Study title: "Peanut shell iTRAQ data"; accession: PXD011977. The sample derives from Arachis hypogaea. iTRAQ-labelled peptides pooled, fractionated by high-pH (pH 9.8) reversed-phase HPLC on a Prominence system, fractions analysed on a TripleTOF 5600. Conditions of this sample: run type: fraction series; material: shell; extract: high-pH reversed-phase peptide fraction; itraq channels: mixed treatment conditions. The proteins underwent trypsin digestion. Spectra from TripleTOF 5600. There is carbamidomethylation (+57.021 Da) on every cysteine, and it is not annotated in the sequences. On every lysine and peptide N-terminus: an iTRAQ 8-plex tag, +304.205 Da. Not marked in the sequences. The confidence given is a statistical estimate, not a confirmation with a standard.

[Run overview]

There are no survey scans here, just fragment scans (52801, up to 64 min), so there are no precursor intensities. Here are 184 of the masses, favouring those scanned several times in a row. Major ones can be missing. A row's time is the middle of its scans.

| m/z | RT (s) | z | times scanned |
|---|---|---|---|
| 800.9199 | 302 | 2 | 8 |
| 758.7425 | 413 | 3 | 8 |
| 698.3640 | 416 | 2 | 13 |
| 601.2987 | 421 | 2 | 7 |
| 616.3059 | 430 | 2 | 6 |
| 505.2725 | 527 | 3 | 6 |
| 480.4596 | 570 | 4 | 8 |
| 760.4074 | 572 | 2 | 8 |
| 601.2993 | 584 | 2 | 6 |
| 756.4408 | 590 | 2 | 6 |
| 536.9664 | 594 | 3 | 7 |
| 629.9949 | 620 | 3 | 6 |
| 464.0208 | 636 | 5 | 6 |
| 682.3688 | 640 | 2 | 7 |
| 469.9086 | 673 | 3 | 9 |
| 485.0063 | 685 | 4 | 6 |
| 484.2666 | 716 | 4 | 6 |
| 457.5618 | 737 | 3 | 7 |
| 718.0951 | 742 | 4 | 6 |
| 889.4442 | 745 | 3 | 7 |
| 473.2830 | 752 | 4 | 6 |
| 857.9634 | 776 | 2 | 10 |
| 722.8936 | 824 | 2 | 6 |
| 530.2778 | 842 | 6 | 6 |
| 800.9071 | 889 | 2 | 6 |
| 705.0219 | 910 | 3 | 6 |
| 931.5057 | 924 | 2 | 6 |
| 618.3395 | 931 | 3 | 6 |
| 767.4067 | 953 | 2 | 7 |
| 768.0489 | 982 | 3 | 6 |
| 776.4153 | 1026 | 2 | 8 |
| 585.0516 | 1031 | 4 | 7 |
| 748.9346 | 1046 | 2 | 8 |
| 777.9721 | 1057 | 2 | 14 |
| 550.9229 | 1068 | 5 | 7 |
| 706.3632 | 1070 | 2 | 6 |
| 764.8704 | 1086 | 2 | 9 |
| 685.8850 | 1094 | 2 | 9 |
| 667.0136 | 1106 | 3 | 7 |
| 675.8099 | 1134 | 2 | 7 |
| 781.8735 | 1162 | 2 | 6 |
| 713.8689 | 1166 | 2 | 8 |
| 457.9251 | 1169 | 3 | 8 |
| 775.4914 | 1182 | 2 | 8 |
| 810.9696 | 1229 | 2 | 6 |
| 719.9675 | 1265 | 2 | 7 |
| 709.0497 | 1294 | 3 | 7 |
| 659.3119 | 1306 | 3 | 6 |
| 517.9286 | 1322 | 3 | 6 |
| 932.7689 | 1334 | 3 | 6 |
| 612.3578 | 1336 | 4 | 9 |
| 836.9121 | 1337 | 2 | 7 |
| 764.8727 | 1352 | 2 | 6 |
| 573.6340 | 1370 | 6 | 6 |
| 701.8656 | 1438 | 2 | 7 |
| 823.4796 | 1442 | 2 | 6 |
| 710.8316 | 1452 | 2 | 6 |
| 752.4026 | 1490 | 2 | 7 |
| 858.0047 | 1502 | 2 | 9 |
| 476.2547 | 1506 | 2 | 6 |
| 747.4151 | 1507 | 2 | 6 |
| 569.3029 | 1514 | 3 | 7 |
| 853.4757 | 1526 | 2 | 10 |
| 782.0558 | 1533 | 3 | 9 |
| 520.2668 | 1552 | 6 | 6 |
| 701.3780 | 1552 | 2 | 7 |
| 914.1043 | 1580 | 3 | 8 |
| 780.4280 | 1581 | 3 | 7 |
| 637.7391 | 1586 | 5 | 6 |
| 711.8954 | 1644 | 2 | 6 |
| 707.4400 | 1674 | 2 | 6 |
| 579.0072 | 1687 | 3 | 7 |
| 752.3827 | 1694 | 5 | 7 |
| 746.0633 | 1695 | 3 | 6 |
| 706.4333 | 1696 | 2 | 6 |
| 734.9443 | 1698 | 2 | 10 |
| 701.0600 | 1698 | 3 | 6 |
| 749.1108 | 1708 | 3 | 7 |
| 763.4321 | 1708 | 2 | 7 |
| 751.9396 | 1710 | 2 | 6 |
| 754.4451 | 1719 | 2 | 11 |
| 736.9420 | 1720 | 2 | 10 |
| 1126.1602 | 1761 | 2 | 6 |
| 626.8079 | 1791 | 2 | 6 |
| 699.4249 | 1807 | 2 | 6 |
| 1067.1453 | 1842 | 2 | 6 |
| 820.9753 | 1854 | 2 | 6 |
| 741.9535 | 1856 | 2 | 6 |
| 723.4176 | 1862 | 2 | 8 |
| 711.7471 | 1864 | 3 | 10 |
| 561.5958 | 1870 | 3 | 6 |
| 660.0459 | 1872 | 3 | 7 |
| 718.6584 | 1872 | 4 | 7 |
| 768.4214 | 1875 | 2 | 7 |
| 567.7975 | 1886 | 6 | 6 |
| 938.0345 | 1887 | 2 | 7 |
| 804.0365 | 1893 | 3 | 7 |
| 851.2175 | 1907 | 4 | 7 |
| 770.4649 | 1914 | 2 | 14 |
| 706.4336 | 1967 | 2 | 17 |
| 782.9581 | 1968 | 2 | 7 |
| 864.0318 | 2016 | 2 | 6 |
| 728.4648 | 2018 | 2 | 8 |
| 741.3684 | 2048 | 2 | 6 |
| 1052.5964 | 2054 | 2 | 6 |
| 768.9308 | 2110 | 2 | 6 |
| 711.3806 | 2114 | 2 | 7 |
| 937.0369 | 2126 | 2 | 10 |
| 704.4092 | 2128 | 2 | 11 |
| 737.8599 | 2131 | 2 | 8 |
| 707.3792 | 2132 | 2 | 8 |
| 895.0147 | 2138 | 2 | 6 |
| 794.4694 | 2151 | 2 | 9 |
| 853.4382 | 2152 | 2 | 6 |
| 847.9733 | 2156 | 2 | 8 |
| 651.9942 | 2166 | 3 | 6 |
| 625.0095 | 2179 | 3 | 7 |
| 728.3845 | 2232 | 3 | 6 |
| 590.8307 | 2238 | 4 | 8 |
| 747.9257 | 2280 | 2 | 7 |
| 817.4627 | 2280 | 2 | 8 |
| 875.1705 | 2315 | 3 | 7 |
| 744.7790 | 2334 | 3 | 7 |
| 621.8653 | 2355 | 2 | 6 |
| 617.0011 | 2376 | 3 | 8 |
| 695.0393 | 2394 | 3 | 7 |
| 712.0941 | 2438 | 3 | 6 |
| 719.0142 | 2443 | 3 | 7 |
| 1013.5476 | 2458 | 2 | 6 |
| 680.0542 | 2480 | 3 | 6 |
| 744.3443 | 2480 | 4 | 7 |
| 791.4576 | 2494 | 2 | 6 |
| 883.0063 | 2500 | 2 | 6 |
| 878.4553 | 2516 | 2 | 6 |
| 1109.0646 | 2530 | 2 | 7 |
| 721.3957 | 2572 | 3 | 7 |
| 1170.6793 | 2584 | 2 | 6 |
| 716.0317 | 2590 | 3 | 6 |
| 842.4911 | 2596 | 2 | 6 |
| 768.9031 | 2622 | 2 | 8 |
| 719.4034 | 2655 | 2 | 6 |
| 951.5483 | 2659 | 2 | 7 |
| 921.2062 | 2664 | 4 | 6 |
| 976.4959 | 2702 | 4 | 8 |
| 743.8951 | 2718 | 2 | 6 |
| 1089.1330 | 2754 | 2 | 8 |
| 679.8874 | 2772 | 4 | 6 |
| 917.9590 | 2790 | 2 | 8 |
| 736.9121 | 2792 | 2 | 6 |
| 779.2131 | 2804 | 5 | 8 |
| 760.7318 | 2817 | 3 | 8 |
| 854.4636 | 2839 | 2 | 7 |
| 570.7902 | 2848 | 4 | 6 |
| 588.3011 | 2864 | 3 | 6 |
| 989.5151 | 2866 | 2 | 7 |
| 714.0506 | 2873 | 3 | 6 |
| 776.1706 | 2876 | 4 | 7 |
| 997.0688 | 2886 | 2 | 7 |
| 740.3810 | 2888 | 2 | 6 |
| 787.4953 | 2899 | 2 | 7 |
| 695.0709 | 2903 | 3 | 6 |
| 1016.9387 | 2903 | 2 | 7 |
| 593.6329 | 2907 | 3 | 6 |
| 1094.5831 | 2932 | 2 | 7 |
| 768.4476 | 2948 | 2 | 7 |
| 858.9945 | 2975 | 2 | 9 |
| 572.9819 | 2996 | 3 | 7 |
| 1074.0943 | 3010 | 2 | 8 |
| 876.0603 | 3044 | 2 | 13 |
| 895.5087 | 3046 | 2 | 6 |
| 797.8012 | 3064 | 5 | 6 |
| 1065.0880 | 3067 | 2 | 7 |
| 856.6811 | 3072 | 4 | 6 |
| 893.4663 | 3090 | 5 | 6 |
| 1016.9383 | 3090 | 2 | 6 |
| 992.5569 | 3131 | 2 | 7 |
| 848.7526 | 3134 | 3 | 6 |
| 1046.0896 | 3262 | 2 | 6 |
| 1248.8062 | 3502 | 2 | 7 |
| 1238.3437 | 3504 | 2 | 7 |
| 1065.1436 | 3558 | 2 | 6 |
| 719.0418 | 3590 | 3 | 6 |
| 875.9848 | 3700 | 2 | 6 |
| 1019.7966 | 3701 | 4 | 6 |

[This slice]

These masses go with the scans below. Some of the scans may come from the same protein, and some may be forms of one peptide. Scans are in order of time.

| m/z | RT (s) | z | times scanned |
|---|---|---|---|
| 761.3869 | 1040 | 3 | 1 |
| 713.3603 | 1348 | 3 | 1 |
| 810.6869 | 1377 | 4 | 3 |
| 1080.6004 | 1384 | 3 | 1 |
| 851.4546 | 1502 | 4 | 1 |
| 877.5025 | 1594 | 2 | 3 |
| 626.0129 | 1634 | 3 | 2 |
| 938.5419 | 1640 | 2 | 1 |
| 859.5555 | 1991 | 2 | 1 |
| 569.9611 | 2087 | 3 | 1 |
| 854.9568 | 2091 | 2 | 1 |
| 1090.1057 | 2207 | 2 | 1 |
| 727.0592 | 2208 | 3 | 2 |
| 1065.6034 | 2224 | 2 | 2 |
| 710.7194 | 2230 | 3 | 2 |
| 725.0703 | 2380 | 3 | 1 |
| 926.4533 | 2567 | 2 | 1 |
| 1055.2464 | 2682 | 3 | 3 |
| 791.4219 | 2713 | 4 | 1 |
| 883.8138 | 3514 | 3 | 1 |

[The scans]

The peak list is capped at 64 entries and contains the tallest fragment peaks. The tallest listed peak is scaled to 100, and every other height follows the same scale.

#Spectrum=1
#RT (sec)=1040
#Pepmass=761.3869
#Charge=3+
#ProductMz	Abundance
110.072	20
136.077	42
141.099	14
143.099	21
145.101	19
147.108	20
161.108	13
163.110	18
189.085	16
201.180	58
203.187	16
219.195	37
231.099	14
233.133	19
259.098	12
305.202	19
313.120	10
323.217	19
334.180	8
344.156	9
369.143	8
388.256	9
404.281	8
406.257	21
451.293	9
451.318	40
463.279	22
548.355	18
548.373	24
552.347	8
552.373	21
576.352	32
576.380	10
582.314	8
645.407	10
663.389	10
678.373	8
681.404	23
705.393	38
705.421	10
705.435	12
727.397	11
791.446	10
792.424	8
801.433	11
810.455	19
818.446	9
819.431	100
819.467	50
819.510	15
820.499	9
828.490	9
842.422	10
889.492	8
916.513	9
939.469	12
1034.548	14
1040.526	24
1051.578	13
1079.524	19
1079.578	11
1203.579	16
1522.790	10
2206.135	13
ID: TGLENPYYTEEETK
Estimated probability: 99%
Not ruled out: n/a
Source protein: Protein TIC 214 (ycf1, A0A1C7D2B7)
Explained peaks: 136.077 [imm. Y] | 406.257 [b1] | 451.318 [y1] | 463.279 [b2] | 548.373 [a3] | 552.373 [y2] | 576.380 [b3] | 663.389 [y3-H2O] | 681.404 [y3] | 705.421 [b4] | 801.433 [b5-H2O] | 810.455 [y4] | 819.467 [b5] | 916.513 [b6] | 1040.526 [y6] | 1051.578 [a7] | 1079.578 [b7]

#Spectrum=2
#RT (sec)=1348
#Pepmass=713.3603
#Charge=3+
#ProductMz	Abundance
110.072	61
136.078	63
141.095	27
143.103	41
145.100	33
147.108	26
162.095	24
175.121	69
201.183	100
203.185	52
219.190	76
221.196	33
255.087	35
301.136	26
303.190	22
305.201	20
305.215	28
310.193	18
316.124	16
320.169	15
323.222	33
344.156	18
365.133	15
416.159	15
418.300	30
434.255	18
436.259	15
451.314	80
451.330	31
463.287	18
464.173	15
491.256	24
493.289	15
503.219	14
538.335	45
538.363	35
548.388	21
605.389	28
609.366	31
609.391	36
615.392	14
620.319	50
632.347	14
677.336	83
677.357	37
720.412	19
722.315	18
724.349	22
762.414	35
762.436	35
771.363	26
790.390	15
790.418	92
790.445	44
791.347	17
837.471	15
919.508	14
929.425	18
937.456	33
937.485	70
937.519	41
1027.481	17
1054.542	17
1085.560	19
ID: GEEGIFFGGSDEASK
Estimated probability: 98%
Not ruled out: n/a
Source protein: AIG1-type G domain-containing protein (Ahy_B03g063372, A0A444ZX02)
Explained peaks: 305.201 [y3 2+] | 451.314 [y1] | 463.287 [a2] | 609.391 [y3] | 620.319 [b3] | 677.336 [b4] | 720.412 [y4-H2O] | 790.418 [b5] | 937.485 [b6] | 1054.542 [y8]

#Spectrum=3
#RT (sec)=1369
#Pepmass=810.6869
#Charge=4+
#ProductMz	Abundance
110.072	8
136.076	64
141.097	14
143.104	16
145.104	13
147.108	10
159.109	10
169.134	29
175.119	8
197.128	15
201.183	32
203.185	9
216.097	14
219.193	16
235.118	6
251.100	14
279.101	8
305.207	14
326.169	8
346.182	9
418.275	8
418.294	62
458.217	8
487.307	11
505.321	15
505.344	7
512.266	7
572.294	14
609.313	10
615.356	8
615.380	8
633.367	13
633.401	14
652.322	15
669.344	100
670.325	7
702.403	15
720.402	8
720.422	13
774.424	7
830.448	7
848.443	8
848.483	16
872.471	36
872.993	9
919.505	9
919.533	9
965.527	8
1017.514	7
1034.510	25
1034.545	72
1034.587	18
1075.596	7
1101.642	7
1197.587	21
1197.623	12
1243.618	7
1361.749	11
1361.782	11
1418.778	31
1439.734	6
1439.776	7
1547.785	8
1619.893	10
ID: LSQSQADYISVPVEGPYKPPHYR
Estimated probability: 99%
Not ruled out: n/a
Source protein: Adenosylhomocysteinase (Ahy_B03g061767, A0A444ZRU7)
Explained peaks: 110.072 [imm. H] | 136.076 [imm. Y] | 169.134 [int(VP-CO)] | 175.119 [y1] | 197.128 [int(VP)] | 216.097 [int(SQ)] | 235.118 [int(PH)] | 326.169 [int(PVE)] | 418.294 [b1] | 458.217 [y3-NH3] | 505.321 [b2] | 572.294 [y4] | 615.380 [b3-H2O] | 652.322 [y5-NH3] | 669.344 [y5] | 702.403 [b4-H2O] | 720.422 [b4] | 774.424 [y10 2+] | 848.483 [b5] | 872.471 [y12 2+] | 919.505 [b6] | 965.527 [y14 2+] | 1017.514 [b7-NH3] | 1034.545 [b7] | 1101.642 [y6] | 1197.623 [b8] | 1361.749 [y8] | 1418.778 [y9]

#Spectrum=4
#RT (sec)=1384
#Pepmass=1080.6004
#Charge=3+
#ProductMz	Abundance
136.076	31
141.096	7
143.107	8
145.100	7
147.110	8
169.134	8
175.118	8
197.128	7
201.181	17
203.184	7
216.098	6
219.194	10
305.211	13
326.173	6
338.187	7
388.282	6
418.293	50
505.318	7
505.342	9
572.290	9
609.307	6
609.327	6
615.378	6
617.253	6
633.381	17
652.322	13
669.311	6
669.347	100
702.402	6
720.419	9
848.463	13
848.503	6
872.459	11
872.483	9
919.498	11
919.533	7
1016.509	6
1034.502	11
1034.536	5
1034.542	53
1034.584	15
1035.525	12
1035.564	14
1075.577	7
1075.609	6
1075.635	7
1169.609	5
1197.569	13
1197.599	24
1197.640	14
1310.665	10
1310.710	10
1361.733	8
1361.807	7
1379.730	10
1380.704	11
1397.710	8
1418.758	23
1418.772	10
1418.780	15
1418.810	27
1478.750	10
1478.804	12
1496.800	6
The same neutral mass as scan 3, in a different charge state and at about the same time. Shared peaks include scan 3's b6, b7, b8, y1, y4, y5, y9 and y12 2+.
ID: LSQSQADYISVPVEGPYKPPHYR
Estimated probability: 99%
Not ruled out: n/a
Source protein: Adenosylhomocysteinase (Ahy_B03g061767, A0A444ZRU7)
Explained peaks: 136.076 [imm. Y] | 169.134 [int(VP-CO)] | 175.118 [y1] | 197.128 [int(VP)] | 216.098 [int(SQ)] | 305.211 [tag ion] | 338.187 [y2] | 418.293 [b1] | 572.290 [y4] | 615.378 [b3-H2O] | 633.381 [b3] | 652.322 [y5-NH3] | 669.347 [y5] | 702.402 [b4-H2O] | 720.419 [b4] | 848.463 [b5] | 872.483 [y12 2+] | 919.498 [b6] | 1034.542 [b7] | 1169.609 [a8] | 1197.599 [b8] | 1310.710 [b9] | 1379.730 [b10-H2O] | 1380.704 [b10-NH3] | 1397.710 [b10] | 1418.780 [y9] | 1478.804 [b11-H2O] | 1496.800 [b11]

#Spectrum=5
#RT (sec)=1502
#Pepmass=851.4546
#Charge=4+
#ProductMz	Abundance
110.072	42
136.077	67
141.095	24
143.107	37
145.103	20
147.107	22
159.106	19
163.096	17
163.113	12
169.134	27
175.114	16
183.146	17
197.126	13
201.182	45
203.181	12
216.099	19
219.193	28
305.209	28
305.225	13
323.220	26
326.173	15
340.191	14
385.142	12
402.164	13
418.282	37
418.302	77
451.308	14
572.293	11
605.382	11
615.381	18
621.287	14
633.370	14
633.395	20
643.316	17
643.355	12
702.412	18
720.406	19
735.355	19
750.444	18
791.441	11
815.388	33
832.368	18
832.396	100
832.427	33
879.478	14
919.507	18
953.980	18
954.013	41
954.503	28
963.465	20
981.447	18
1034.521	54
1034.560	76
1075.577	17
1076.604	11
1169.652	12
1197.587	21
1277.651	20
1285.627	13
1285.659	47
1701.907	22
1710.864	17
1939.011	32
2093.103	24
Compared with scan 4, the neutral mass is about 163.01 Da heavier. Recurring here: scan 4's b1, b3, b4, b6, b7 and b8.
ID: LSQSQADYISVPVEGPYKPPHYRY
Estimated probability: 99%
Not ruled out: n/a
Source protein: Adenosylhomocysteinase (Ahy_B03g061767, A0A444ZRU7)
Explained peaks: 110.072 [imm. H] | 136.077 [imm. Y] | 169.134 [int(VP-CO)] | 197.126 [int(VP)] | 216.099 [int(SQ)] | 305.209 [tag ion] | 418.302 [b1] | 605.382 [a3] | 615.381 [b3-H2O] | 621.287 [y4-NH3] | 633.395 [b3] | 702.412 [b4-H2O] | 720.406 [b4] | 735.355 [y5] | 750.444 [int(GPYK)] | 791.441 [y10 2+] | 815.388 [y6-NH3] | 832.396 [y6] | 919.507 [b6] | 954.013 [y13 2+] | 1034.560 [b7] | 1197.587 [b8] | 1710.864 [y11] | 2093.103 [y15]

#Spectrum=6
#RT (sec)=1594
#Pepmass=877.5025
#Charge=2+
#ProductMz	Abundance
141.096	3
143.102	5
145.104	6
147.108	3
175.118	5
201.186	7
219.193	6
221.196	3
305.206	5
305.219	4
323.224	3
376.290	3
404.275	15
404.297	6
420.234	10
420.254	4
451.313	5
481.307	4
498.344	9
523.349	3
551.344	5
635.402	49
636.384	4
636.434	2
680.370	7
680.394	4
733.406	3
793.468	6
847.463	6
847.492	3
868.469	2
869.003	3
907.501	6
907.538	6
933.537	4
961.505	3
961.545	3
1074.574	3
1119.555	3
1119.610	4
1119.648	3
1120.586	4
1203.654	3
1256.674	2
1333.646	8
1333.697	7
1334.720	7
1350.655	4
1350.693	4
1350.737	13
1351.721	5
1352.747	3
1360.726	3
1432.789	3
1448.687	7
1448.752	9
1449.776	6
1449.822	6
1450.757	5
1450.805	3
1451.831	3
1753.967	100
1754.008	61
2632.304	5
ID: VFEINPDHPIIR
Estimated probability: 99%
Not ruled out: n/a
Source protein: Uncharacterized protein (Ahy_B07g088881, A0A444YFP3)
Explained peaks: 175.118 [y1] | 376.290 [a1] | 404.275 [b1] | 481.307 [y4-NH3] | 498.344 [y4] | 523.349 [a2] | 551.344 [b2] | 635.402 [y5] | 680.394 [b3] | 733.406 [y6-NH3] | 793.468 [b4] | 847.492 [y7] | 869.003 [precursor-NH3 2+] | 907.501 [b5] | 961.505 [y8] | 1119.610 [b7] | 1203.654 [y10] | 1256.674 [b8] | 1333.697 [y11-NH3] | 1350.737 [y11] | 1449.776 [b10-NH3]

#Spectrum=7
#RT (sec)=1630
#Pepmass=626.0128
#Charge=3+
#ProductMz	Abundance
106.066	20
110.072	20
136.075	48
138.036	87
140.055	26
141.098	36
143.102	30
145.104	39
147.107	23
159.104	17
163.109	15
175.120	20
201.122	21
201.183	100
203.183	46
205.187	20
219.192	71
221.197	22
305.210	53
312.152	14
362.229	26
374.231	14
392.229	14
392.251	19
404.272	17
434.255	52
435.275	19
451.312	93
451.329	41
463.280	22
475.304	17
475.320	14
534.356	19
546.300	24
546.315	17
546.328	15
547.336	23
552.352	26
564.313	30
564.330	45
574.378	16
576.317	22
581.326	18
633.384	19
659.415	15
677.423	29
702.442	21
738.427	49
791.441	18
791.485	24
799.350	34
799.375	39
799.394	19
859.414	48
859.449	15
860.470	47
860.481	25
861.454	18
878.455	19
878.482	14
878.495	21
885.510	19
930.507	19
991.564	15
ID: SATINSIFGETK
Estimated probability: 99%
Not ruled out: n/a
Source protein: AIG1-type G domain-containing protein (Ahy_B03g063372, A0A444ZX02)
Explained peaks: 305.210 [tag ion] | 392.251 [b1] | 434.255 [y5-H2O 2+] | 451.312 [y1] | 463.280 [b2] | 534.356 [y2-H2O] | 546.315 [b3-H2O] | 564.330 [b3] | 659.415 [b4-H2O] | 677.423 [b4] | 738.427 [y4] | 860.481 [b6-H2O] | 861.454 [b6-NH3] | 878.482 [b6] | 885.510 [y5] | 991.564 [b7]

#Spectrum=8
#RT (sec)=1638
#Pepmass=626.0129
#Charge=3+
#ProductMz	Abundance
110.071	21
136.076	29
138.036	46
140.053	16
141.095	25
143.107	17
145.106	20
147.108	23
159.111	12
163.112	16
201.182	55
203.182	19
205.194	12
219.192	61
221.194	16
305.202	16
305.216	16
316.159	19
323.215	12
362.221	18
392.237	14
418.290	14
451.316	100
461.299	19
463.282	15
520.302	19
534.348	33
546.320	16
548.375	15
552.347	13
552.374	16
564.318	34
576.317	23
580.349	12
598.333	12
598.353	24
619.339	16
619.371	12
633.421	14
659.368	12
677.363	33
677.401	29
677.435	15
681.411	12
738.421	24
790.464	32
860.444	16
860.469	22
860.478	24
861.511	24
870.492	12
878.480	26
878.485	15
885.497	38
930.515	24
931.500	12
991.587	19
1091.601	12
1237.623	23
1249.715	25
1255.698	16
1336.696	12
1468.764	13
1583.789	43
The same precursor as scan 7 and at about the same time. Recurring here: that scan's b2, b6, y1, y4 and y5.
ID: SATINSIFGETK
Estimated probability: 99%
Not ruled out: n/a
Source protein: AIG1-type G domain-containing protein (Ahy_B03g063372, A0A444ZX02)
Explained peaks: 392.237 [b1] | 451.316 [y1] | 463.282 [b2] | 534.348 [y2-H2O] | 546.320 [b3-H2O] | 552.374 [y2] | 677.401 [b4] | 681.411 [y3] | 738.421 [y4] | 860.478 [b6-H2O] | 878.485 [b6] | 885.497 [y5] | 991.587 [b7]

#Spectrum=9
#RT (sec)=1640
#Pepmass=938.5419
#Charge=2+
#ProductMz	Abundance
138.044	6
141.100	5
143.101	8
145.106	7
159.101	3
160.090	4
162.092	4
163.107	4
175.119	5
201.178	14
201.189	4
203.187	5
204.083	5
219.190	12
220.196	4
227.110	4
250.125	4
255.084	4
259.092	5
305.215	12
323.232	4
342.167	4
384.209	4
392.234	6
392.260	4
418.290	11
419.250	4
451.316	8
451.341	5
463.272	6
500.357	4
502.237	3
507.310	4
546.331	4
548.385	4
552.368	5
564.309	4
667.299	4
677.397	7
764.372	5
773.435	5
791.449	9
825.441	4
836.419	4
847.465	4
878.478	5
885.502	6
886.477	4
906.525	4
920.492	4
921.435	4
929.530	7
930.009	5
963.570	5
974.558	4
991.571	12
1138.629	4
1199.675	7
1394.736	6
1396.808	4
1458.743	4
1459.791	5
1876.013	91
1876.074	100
Same neutral mass as scan 8, at another charge and at about the same time. The peaks in common include that scan's b6, b7, y1, y2 and y5.
ID: SATINSIFGETK
Estimated probability: 90%
Not ruled out: n/a
Source protein: AIG1-type G domain-containing protein (Ahy_B03g063372, A0A444ZX02)
Explained peaks: 451.316 [y1] | 552.368 [y2] | 773.435 [b5-H2O] | 791.449 [b5] | 878.478 [b6] | 885.502 [y5] | 929.530 [precursor-H2O 2+] | 930.009 [precursor-NH3 2+] | 963.570 [a7] | 974.558 [b7-NH3] | 991.571 [b7] | 1138.629 [b8] | 1199.675 [y8]

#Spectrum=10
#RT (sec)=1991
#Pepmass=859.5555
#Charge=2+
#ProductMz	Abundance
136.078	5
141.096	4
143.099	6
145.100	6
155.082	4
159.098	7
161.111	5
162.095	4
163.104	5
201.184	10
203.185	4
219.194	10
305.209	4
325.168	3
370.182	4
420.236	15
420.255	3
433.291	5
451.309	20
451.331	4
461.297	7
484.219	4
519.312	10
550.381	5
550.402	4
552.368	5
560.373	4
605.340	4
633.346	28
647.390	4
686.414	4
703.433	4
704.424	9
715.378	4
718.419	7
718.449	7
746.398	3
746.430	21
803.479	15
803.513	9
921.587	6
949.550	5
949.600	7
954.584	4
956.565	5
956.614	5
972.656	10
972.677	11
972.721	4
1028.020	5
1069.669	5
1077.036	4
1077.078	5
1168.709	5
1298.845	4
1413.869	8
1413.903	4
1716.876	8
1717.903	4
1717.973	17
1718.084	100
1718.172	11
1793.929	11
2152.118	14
ID: DVNIPLIVVK
Estimated probability: 99%
Not ruled out: n/a
Source protein: arginine--tRNA ligase (Ahy_B07g087421, A0A444YC37)
Explained peaks: 305.209 [tag ion] | 420.236 [b1] | 451.309 [y1] | 519.312 [b2] | 550.381 [y2] | 605.340 [a3] | 633.346 [b3] | 746.430 [b4] | 956.565 [b6] | 972.677 [y6] | 1069.669 [b7] | 1168.709 [b8] | 1298.845 [y9] | 1718.084 [precursor]

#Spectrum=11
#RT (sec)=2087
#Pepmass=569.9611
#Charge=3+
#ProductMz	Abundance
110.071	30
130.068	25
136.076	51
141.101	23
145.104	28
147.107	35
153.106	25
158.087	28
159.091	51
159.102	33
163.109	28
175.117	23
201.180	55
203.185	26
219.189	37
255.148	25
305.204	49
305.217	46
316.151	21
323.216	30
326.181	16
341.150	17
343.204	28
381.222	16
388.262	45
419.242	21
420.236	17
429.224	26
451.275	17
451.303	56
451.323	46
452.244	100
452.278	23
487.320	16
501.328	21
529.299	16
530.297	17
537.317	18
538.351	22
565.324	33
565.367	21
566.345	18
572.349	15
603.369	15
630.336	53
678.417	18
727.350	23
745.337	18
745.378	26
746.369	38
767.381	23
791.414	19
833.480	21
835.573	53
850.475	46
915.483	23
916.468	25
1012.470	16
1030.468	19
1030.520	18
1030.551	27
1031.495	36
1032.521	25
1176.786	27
ID: M(ox)LIDGIDTWAPR
Estimated probability: 99%
Not ruled out: n/a
Source protein: arginine--tRNA ligase (Ahy_B07g087421, A0A444YC37)
Explained peaks: 159.091 [imm. W] | 175.117 [y1] | 255.148 [y2-NH3] | 326.181 [y3-NH3] | 343.204 [y3] | 452.244 [b1] | 565.324 [b2] | 630.336 [y5] | 678.417 [b3] | 727.350 [y6-H2O] | 850.475 [b5] | 915.483 [y8] | 1012.470 [y9-H2O]

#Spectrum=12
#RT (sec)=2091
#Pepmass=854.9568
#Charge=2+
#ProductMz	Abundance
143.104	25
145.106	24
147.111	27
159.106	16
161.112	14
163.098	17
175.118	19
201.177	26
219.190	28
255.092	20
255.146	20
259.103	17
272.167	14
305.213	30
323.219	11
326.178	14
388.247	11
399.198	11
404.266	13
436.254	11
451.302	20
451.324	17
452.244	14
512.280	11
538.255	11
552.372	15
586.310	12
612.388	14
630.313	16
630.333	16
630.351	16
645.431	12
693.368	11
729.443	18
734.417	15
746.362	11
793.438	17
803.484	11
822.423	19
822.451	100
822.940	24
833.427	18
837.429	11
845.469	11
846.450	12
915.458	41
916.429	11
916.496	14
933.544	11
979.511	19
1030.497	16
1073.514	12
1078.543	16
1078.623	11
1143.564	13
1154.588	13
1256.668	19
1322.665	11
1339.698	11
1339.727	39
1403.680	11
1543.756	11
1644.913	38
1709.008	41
ID: M(ox)LIDGIDTWAPR picked at isotope +1
Estimated probability: 99%
Not ruled out: n/a
Source protein: arginine--tRNA ligase (Ahy_B07g087421, A0A444YC37)
Explained peaks: 175.118 [y1] | 255.146 [y2-NH3] | 272.167 [y2] | 326.178 [y3-NH3] | 452.244 [b1] | 630.333 [y5] | 729.443 [b4-CH4SO] | 793.438 [b4] | 822.451 [precursor-CH4SO 2+] | 915.458 [y8] | 1030.497 [y9] | 1143.564 [y10] | 1256.668 [y11]

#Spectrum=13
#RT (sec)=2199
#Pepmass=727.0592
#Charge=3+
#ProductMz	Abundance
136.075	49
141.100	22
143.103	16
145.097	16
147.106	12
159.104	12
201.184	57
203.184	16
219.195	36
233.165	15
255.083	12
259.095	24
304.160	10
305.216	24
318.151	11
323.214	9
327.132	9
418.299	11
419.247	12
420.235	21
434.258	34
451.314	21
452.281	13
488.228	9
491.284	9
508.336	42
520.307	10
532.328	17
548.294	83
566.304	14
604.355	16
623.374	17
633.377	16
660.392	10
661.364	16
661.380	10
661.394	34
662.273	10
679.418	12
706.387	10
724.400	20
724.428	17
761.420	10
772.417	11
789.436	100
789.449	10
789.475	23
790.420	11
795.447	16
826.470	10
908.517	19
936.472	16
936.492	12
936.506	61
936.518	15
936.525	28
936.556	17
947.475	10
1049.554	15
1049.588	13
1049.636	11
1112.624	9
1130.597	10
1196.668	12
ID: ENIQFIFSTATDGK
Estimated probability: 99%
Not ruled out: n/a
Source protein: CTLH domain-containing protein (Ahy_A01g001235, A0A445EMG6)
Explained peaks: 434.258 [b1] | 451.314 [y1] | 508.336 [y2] | 520.307 [a2] | 548.294 [b2] | 623.374 [y3] | 633.377 [a3] | 661.380 [b3] | 724.428 [y4] | 772.417 [b4-NH3] | 789.436 [b4] | 795.447 [y5] | 908.517 [a5] | 936.506 [b5] | 1049.588 [b6] | 1130.597 [y8] | 1196.668 [b7]

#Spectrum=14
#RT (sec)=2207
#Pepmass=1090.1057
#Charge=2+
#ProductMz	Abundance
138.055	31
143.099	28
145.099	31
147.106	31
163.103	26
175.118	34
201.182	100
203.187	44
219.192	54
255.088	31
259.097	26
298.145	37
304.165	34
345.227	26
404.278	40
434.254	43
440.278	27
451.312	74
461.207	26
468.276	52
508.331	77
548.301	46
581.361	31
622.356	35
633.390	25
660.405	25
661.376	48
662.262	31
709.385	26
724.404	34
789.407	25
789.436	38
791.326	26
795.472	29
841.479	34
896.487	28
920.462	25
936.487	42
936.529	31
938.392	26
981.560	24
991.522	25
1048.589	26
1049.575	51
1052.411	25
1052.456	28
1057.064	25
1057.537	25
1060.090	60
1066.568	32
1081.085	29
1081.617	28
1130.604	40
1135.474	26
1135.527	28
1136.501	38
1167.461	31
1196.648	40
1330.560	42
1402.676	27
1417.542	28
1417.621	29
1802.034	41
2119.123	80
Same neutral mass as scan 13, at another charge and at about the same time. Shared peaks include scan 13's b3, b4, b5, b6, b7, y1, y2 and y8.
ID: ENIQFIFSTATDGK
Estimated probability: 99%
Not ruled out: n/a
Source protein: CTLH domain-containing protein (Ahy_A01g001235, A0A445EMG6)
Explained peaks: 434.254 [b1] | 451.312 [y1] | 508.331 [y2] | 548.301 [b2] | 622.356 [y9 2+] | 633.390 [a3] | 661.376 [b3] | 724.404 [y4] | 789.436 [b4] | 896.487 [y6] | 936.487 [b5] | 1049.575 [b6] | 1081.085 [precursor-H2O 2+] | 1130.604 [y8] | 1196.648 [b7]

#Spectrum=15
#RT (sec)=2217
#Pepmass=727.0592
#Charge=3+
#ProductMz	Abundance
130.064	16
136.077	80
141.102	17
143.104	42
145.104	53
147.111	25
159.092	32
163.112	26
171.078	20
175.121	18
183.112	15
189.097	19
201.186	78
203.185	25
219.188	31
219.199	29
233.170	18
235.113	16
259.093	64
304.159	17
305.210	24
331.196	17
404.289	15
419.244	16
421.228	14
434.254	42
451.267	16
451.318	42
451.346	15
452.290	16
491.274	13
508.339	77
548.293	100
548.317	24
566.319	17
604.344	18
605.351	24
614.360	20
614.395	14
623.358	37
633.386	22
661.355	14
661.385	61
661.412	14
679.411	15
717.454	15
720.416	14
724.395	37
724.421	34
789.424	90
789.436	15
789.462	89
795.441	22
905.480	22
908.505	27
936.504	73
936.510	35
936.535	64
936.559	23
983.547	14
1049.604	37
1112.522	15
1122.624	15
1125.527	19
The same precursor as scan 13 and at about the same time. The peaks in common include scan 13's b3, b4, b5, b6, y1, y2, y4 and y5.
ID: ENIQFIFSTATDGK
Estimated probability: 99%
Not ruled out: n/a
Source protein: CTLH domain-containing protein (Ahy_A01g001235, A0A445EMG6)
Explained peaks: 305.210 [tag ion] | 434.254 [b1] | 451.318 [y1] | 508.339 [y2] | 548.293 [b2] | 605.351 [y3-H2O] | 623.358 [y3] | 633.386 [a3] | 661.385 [b3] | 724.421 [y4] | 789.436 [b4] | 795.441 [y5] | 936.510 [b5] | 983.547 [y7] | 1049.604 [b6]

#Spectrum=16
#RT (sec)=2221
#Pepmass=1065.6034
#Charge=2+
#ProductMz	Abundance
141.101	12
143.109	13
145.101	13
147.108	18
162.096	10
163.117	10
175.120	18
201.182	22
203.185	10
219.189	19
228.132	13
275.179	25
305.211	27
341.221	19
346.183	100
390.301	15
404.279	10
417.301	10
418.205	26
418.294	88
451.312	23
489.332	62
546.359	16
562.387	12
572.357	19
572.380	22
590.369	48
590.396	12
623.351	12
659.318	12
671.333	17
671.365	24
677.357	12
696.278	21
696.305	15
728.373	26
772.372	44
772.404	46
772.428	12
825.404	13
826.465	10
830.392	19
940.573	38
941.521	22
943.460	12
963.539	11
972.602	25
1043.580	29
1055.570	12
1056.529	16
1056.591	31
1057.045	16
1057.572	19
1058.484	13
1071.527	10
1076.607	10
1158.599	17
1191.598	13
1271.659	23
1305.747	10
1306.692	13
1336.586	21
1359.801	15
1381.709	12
ID: LATPTALSALDTPLDGNR
Estimated probability: 90%
Not ruled out: n/a
Source protein: C3H1-type domain-containing protein (Ahy_B07g088226, A0A444YDZ0)
Explained peaks: 175.120 [y1] | 305.211 [tag ion] | 346.183 [y3] | 390.301 [a1] | 418.294 [b1] | 489.332 [b2] | 562.387 [a3] | 572.380 [b3-H2O] | 772.404 [y7] | 972.602 [b7] | 1056.591 [precursor-H2O 2+] | 1071.527 [y10] | 1271.659 [y12]

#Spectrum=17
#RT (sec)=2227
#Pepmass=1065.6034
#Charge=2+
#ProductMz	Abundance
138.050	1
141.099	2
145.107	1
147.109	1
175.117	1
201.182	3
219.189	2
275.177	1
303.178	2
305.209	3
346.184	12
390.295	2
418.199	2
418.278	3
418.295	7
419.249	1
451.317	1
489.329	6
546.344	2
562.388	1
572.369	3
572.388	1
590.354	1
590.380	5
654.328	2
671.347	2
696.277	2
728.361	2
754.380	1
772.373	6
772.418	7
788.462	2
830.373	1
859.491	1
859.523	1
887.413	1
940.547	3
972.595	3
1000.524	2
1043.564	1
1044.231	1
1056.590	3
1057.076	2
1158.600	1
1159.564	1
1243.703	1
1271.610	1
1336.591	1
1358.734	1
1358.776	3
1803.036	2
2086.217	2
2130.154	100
The same precursor as scan 16 and at about the same time. The peaks in common include scan 16's b1, b2, b7, y1 and y3.
ID: LATPTALSALDTPLDGNR
Estimated probability: 99%
Not ruled out: n/a
Source protein: C3H1-type domain-containing protein (Ahy_B07g088226, A0A444YDZ0)
Explained peaks: 175.117 [y1] | 305.209 [tag ion] | 346.184 [y3] | 390.295 [a1] | 418.295 [b1] | 489.329 [b2] | 562.388 [a3] | 572.369 [b3-H2O] | 590.380 [b3] | 654.328 [y6-NH3] | 671.347 [y6] | 754.380 [y7-H2O] | 859.523 [b6] | 887.413 [y8] | 972.595 [b7] | 1000.524 [y9] | 1056.590 [precursor-H2O 2+] | 1057.076 [precursor-NH3 2+] | 1358.776 [b11] | 2130.154 [precursor]

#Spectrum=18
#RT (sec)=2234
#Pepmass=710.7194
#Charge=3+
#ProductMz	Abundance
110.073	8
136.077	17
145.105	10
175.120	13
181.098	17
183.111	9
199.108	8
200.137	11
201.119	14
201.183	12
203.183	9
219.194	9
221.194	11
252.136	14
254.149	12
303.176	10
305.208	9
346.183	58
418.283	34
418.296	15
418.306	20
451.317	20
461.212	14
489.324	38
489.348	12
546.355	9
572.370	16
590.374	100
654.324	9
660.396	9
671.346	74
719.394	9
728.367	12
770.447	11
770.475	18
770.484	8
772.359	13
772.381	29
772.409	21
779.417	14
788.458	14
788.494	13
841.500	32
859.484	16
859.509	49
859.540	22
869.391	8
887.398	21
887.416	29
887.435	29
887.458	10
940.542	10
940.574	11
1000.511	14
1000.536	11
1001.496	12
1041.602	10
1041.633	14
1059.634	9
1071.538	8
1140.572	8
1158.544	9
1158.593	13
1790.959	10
The same neutral mass as scan 16, in a different charge state and at about the same time. Shared peaks include scan 16's b1, y1, y3 and y10.
ID: LATPTALSALDTPLDGNR
Estimated probability: 99%
Not ruled out: n/a
Source protein: C3H1-type domain-containing protein (Ahy_B07g088226, A0A444YDZ0)
Explained peaks: 175.120 [y1] | 181.098 [int(TP-H2O)] | 199.108 [int(TP)] | 346.183 [y3] | 418.296 [b1] | 461.212 [y4] | 572.370 [b3-H2O] | 590.374 [b3] | 654.324 [y6-NH3] | 671.346 [y6] | 770.475 [b5-H2O] | 772.381 [y7] | 788.494 [b5] | 841.500 [b6-H2O] | 859.509 [b6] | 887.416 [y8] | 1000.511 [y9] | 1041.633 [b8-H2O] | 1059.634 [b8] | 1071.538 [y10] | 1140.572 [y11-H2O] | 1158.593 [y11]

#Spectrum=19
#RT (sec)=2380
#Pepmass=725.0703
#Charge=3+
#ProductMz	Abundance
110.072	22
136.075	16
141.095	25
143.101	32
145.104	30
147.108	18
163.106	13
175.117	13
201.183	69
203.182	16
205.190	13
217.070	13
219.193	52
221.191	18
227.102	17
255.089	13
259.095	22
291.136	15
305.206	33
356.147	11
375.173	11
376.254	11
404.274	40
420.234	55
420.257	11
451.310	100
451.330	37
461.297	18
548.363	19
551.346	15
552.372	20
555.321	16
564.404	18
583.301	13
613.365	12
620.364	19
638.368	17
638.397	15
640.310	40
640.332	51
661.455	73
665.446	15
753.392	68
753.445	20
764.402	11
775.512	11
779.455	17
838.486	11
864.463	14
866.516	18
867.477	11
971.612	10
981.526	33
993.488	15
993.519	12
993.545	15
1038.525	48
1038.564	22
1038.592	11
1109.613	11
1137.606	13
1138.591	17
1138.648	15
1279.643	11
ID: DYGLIDGVIM(ox)NPLK picked at isotope +1
Estimated probability: 35%
Not ruled out: DYGLLDGVIM(ox)NPLK picked at isotope +1 (35%); DYGLIDGVIM(ox)N(deam)PLK (30%)
Source protein: ATP-dependent Clp protease proteolytic subunit (DS421_19g648760, A0A6B9V8I4)
Explained peaks, taking the likeliest candidate: 136.075 [imm. Y] | 420.234 [b1] | 451.310 [y1] | 564.404 [y2] | 583.301 [b2] | 640.332 [b3] | 661.455 [y3] | 775.512 [y4] | 971.612 [y6-CH4SO] | 981.526 [b6] | 1038.525 [b7] | 1109.613 [a8] | 1137.606 [b8]

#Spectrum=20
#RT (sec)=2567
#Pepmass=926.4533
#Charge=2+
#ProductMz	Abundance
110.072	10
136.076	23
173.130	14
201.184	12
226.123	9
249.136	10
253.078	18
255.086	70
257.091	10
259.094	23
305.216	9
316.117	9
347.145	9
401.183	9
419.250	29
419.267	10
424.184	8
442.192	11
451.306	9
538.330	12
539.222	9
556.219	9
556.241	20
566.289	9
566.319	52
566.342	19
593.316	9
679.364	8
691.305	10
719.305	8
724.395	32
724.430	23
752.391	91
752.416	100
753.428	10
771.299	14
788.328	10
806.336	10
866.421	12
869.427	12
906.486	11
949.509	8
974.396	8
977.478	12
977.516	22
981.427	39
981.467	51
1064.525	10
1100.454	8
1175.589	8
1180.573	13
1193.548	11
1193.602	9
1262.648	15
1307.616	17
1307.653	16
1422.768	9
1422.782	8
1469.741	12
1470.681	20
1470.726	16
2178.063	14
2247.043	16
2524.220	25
ID: NFWPGASENYSIY
Estimated probability: 99%
Not ruled out: n/a
Source protein: AIG1-type G domain-containing protein (Ahy_B03g063372, A0A444ZX02)
Explained peaks: 136.076 [imm. Y] | 419.250 [b1] | 442.192 [int(PGASE)] | 538.330 [a2] | 566.319 [b2] | 724.395 [a3] | 752.416 [b3] | 906.486 [b5] | 977.516 [b6] | 1175.589 [b8-H2O] | 1193.602 [b8] | 1307.616 [b9] | 1470.681 [b10]

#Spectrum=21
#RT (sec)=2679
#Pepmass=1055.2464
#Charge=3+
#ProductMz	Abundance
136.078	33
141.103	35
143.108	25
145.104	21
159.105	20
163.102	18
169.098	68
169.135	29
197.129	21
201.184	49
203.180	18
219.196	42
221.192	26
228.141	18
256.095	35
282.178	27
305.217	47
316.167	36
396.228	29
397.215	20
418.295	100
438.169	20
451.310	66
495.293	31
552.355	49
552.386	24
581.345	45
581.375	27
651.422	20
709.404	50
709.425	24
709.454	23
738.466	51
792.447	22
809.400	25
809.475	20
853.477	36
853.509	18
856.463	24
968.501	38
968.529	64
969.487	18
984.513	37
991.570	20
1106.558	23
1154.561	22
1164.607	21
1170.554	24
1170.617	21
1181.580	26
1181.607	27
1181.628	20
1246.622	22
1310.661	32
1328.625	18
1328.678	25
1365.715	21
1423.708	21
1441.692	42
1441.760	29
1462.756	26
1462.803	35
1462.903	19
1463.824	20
ID: LYQM(ox)QANGTLLFPAINVN(deam)DSVTK picked at isotope +1
Estimated probability: 65%
Not ruled out: n/a
Source protein: Adenosylhomocysteinase (Ahy_B03g061767, A0A444ZRU7), if the peptide is right
Explained peaks: 136.078 [imm. Y] | 316.167 [int(FPA)] | 396.228 [int(PAIN)] | 418.295 [b1] | 451.310 [y1] | 495.293 [int(PAINV)] | 651.422 [y3] | 709.425 [b3] | 738.466 [y4] | 853.477 [y13-NH3 2+] | 853.509 [y5] | 856.463 [b4] | 968.529 [y6] | 984.513 [b5] | 1164.607 [y8-NH3] | 1181.628 [y8] | 1310.661 [b9-NH3] | 1423.708 [b10-NH3] | 1462.803 [y11]

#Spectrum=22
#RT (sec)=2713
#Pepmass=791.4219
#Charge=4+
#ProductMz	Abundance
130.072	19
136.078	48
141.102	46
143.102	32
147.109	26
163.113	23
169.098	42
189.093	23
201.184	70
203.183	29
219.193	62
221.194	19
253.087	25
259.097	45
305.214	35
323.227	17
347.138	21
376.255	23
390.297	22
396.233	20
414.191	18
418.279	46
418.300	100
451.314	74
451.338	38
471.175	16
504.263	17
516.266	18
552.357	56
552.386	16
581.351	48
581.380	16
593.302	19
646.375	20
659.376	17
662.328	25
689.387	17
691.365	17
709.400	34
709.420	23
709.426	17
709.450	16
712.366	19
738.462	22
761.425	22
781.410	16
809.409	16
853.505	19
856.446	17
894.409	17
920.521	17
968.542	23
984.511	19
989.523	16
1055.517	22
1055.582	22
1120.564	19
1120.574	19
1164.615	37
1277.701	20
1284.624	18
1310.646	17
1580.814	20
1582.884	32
ID: LYQM(ox)QAN(deam)GTLLFPAINVNDSVTK
Estimated probability: 70%
Not ruled out: LYQM(ox)QANGTLLFPAINVNDSVTK picked at isotope +1 (5%); LYQM(ox)QANGTLLFPAIN(deam)VNDSVTK (5%)
Source protein: Adenosylhomocysteinase (Ahy_B03g061767, A0A444ZRU7), if the peptide is right
Explained peaks, taking the likeliest candidate: 136.078 [imm. Y] | 347.138 [int(M(ox)QA)] | 390.297 [a1] | 418.300 [b1] | 451.314 [y1] | 552.357 [y2] | 581.351 [b2] | 709.420 [b3] | 738.462 [y4] | 853.505 [y5] | 856.446 [b4] | 968.542 [y15 2+] | 984.511 [b5] | 1310.646 [b9-H2O]

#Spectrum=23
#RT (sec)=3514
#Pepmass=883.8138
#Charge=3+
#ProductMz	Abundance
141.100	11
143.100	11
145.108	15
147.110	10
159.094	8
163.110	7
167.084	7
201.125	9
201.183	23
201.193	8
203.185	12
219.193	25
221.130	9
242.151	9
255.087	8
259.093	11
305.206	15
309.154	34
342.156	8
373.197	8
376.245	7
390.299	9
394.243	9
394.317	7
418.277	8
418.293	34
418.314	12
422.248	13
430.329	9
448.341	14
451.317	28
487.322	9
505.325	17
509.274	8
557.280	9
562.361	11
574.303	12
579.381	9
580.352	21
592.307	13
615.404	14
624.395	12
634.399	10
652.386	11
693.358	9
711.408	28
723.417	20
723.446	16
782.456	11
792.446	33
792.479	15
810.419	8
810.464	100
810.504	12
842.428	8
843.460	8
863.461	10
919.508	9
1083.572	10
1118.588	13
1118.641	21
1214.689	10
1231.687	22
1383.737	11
ID: ISFASPPNLSTFLQMMEK
Estimated probability: 99%
Not ruled out: n/a
Source protein: Protein TIC 214 (ycf1, A0A1C7D2B7)
Explained peaks: 309.154 [int(PPN)] | 390.299 [a1] | 418.293 [b1] | 451.317 [y1] | 487.322 [b2-H2O] | 505.325 [b2] | 562.361 [y2-H2O] | 580.352 [y2] | 624.395 [a3] | 634.399 [b3-H2O] | 652.386 [b3] | 711.408 [y3] | 723.446 [b4] | 792.446 [b5-H2O] | 810.464 [b5] | 842.428 [y4] | 863.461 [y12-NH3 2+] | 1083.572 [y6] | 1118.588 [b8] | 1214.689 [b9-NH3] | 1231.687 [b9]

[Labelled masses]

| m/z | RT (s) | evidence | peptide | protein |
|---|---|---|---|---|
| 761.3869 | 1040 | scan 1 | TGLENPYYTEEETK | ycf1 |
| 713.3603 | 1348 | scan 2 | GEEGIFFGGSDEASK | AIG1-type G domain-containing protein (A0A444ZX02) |
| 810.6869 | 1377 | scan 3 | LSQSQADYISVPVEGPYKPPHYR | Adenosylhomocysteinase (A0A444ZRU7) |
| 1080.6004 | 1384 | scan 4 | LSQSQADYISVPVEGPYKPPHYR | Adenosylhomocysteinase (A0A444ZRU7) |
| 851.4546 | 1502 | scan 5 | LSQSQADYISVPVEGPYKPPHYRY | Adenosylhomocysteinase (A0A444ZRU7) |
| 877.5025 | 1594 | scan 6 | VFEINPDHPIIR | Uncharacterized protein (A0A444YFP3) |
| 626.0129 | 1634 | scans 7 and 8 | SATINSIFGETK | AIG1-type G domain-containing protein (A0A444ZX02) |
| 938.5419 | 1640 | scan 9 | SATINSIFGETK | AIG1-type G domain-containing protein (A0A444ZX02) |
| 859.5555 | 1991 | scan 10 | DVNIPLIVVK | arginine--tRNA ligase (A0A444YC37) |
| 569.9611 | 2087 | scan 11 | M(ox)LIDGIDTWAPR | arginine--tRNA ligase (A0A444YC37) |
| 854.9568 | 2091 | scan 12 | M(ox)LIDGIDTWAPR picked at isotope +1 | arginine--tRNA ligase (A0A444YC37) |
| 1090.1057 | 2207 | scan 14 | ENIQFIFSTATDGK | CTLH domain-containing protein (A0A445EMG6) |
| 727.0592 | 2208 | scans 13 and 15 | ENIQFIFSTATDGK | CTLH domain-containing protein (A0A445EMG6) |
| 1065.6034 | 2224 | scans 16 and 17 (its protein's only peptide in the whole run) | LATPTALSALDTPLDGNR | C3H1-type domain-containing protein (A0A444YDZ0) (rests on one peptide) |
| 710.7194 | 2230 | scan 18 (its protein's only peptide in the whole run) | LATPTALSALDTPLDGNR | C3H1-type domain-containing protein (A0A444YDZ0) (rests on one peptide) |
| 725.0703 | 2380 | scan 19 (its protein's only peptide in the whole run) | DYGLIDGVIM(ox)NPLK picked at isotope +1 (I or L uncertain) | ATP-dependent Clp protease proteolytic subunit (A0A6B9V8I4) (rests on one peptide) |
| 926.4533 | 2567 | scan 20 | NFWPGASENYSIY | AIG1-type G domain-containing protein (A0A444ZX02) |
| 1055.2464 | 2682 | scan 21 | LYQM(ox)QANGTLLFPAINVN(deam)DSVTK picked at isotope +1 (uncertain) | Adenosylhomocysteinase (A0A444ZRU7), if the peptide is right |
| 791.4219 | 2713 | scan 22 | LYQM(ox)QAN(deam)GTLLFPAINVNDSVTK (uncertain) | Adenosylhomocysteinase (A0A444ZRU7), if the peptide is right |
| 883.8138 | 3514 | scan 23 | ISFASPPNLSTFLQMMEK | ycf1 |

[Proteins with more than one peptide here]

- Scans 1 and 23: 2 peptides of Protein TIC 214 (ycf1, A0A1C7D2B7). These scans cover residues 358-375 and 718-731 of its 1757 residues.
- Scans 2, 7, 8, 9 and 20: 3 peptides of AIG1-type G domain-containing protein (Ahy_B03g063372, A0A444ZX02). These scans cover residues 362-376, 587-598 and 1207-1219 of its 1219 residues.
- Scans 3, 4 and 5: 2 peptides of Adenosylhomocysteinase (Ahy_B03g061767, A0A444ZRU7). These scans cover residues 462-485 of its 485 residues. Scans 21 and 22 may belong here too.
- Scans 10, 11 and 12: 2 peptides of arginine--tRNA ligase (Ahy_B07g087421, A0A444YC37). These scans cover residues 171-182 and 363-372 of its 648 residues.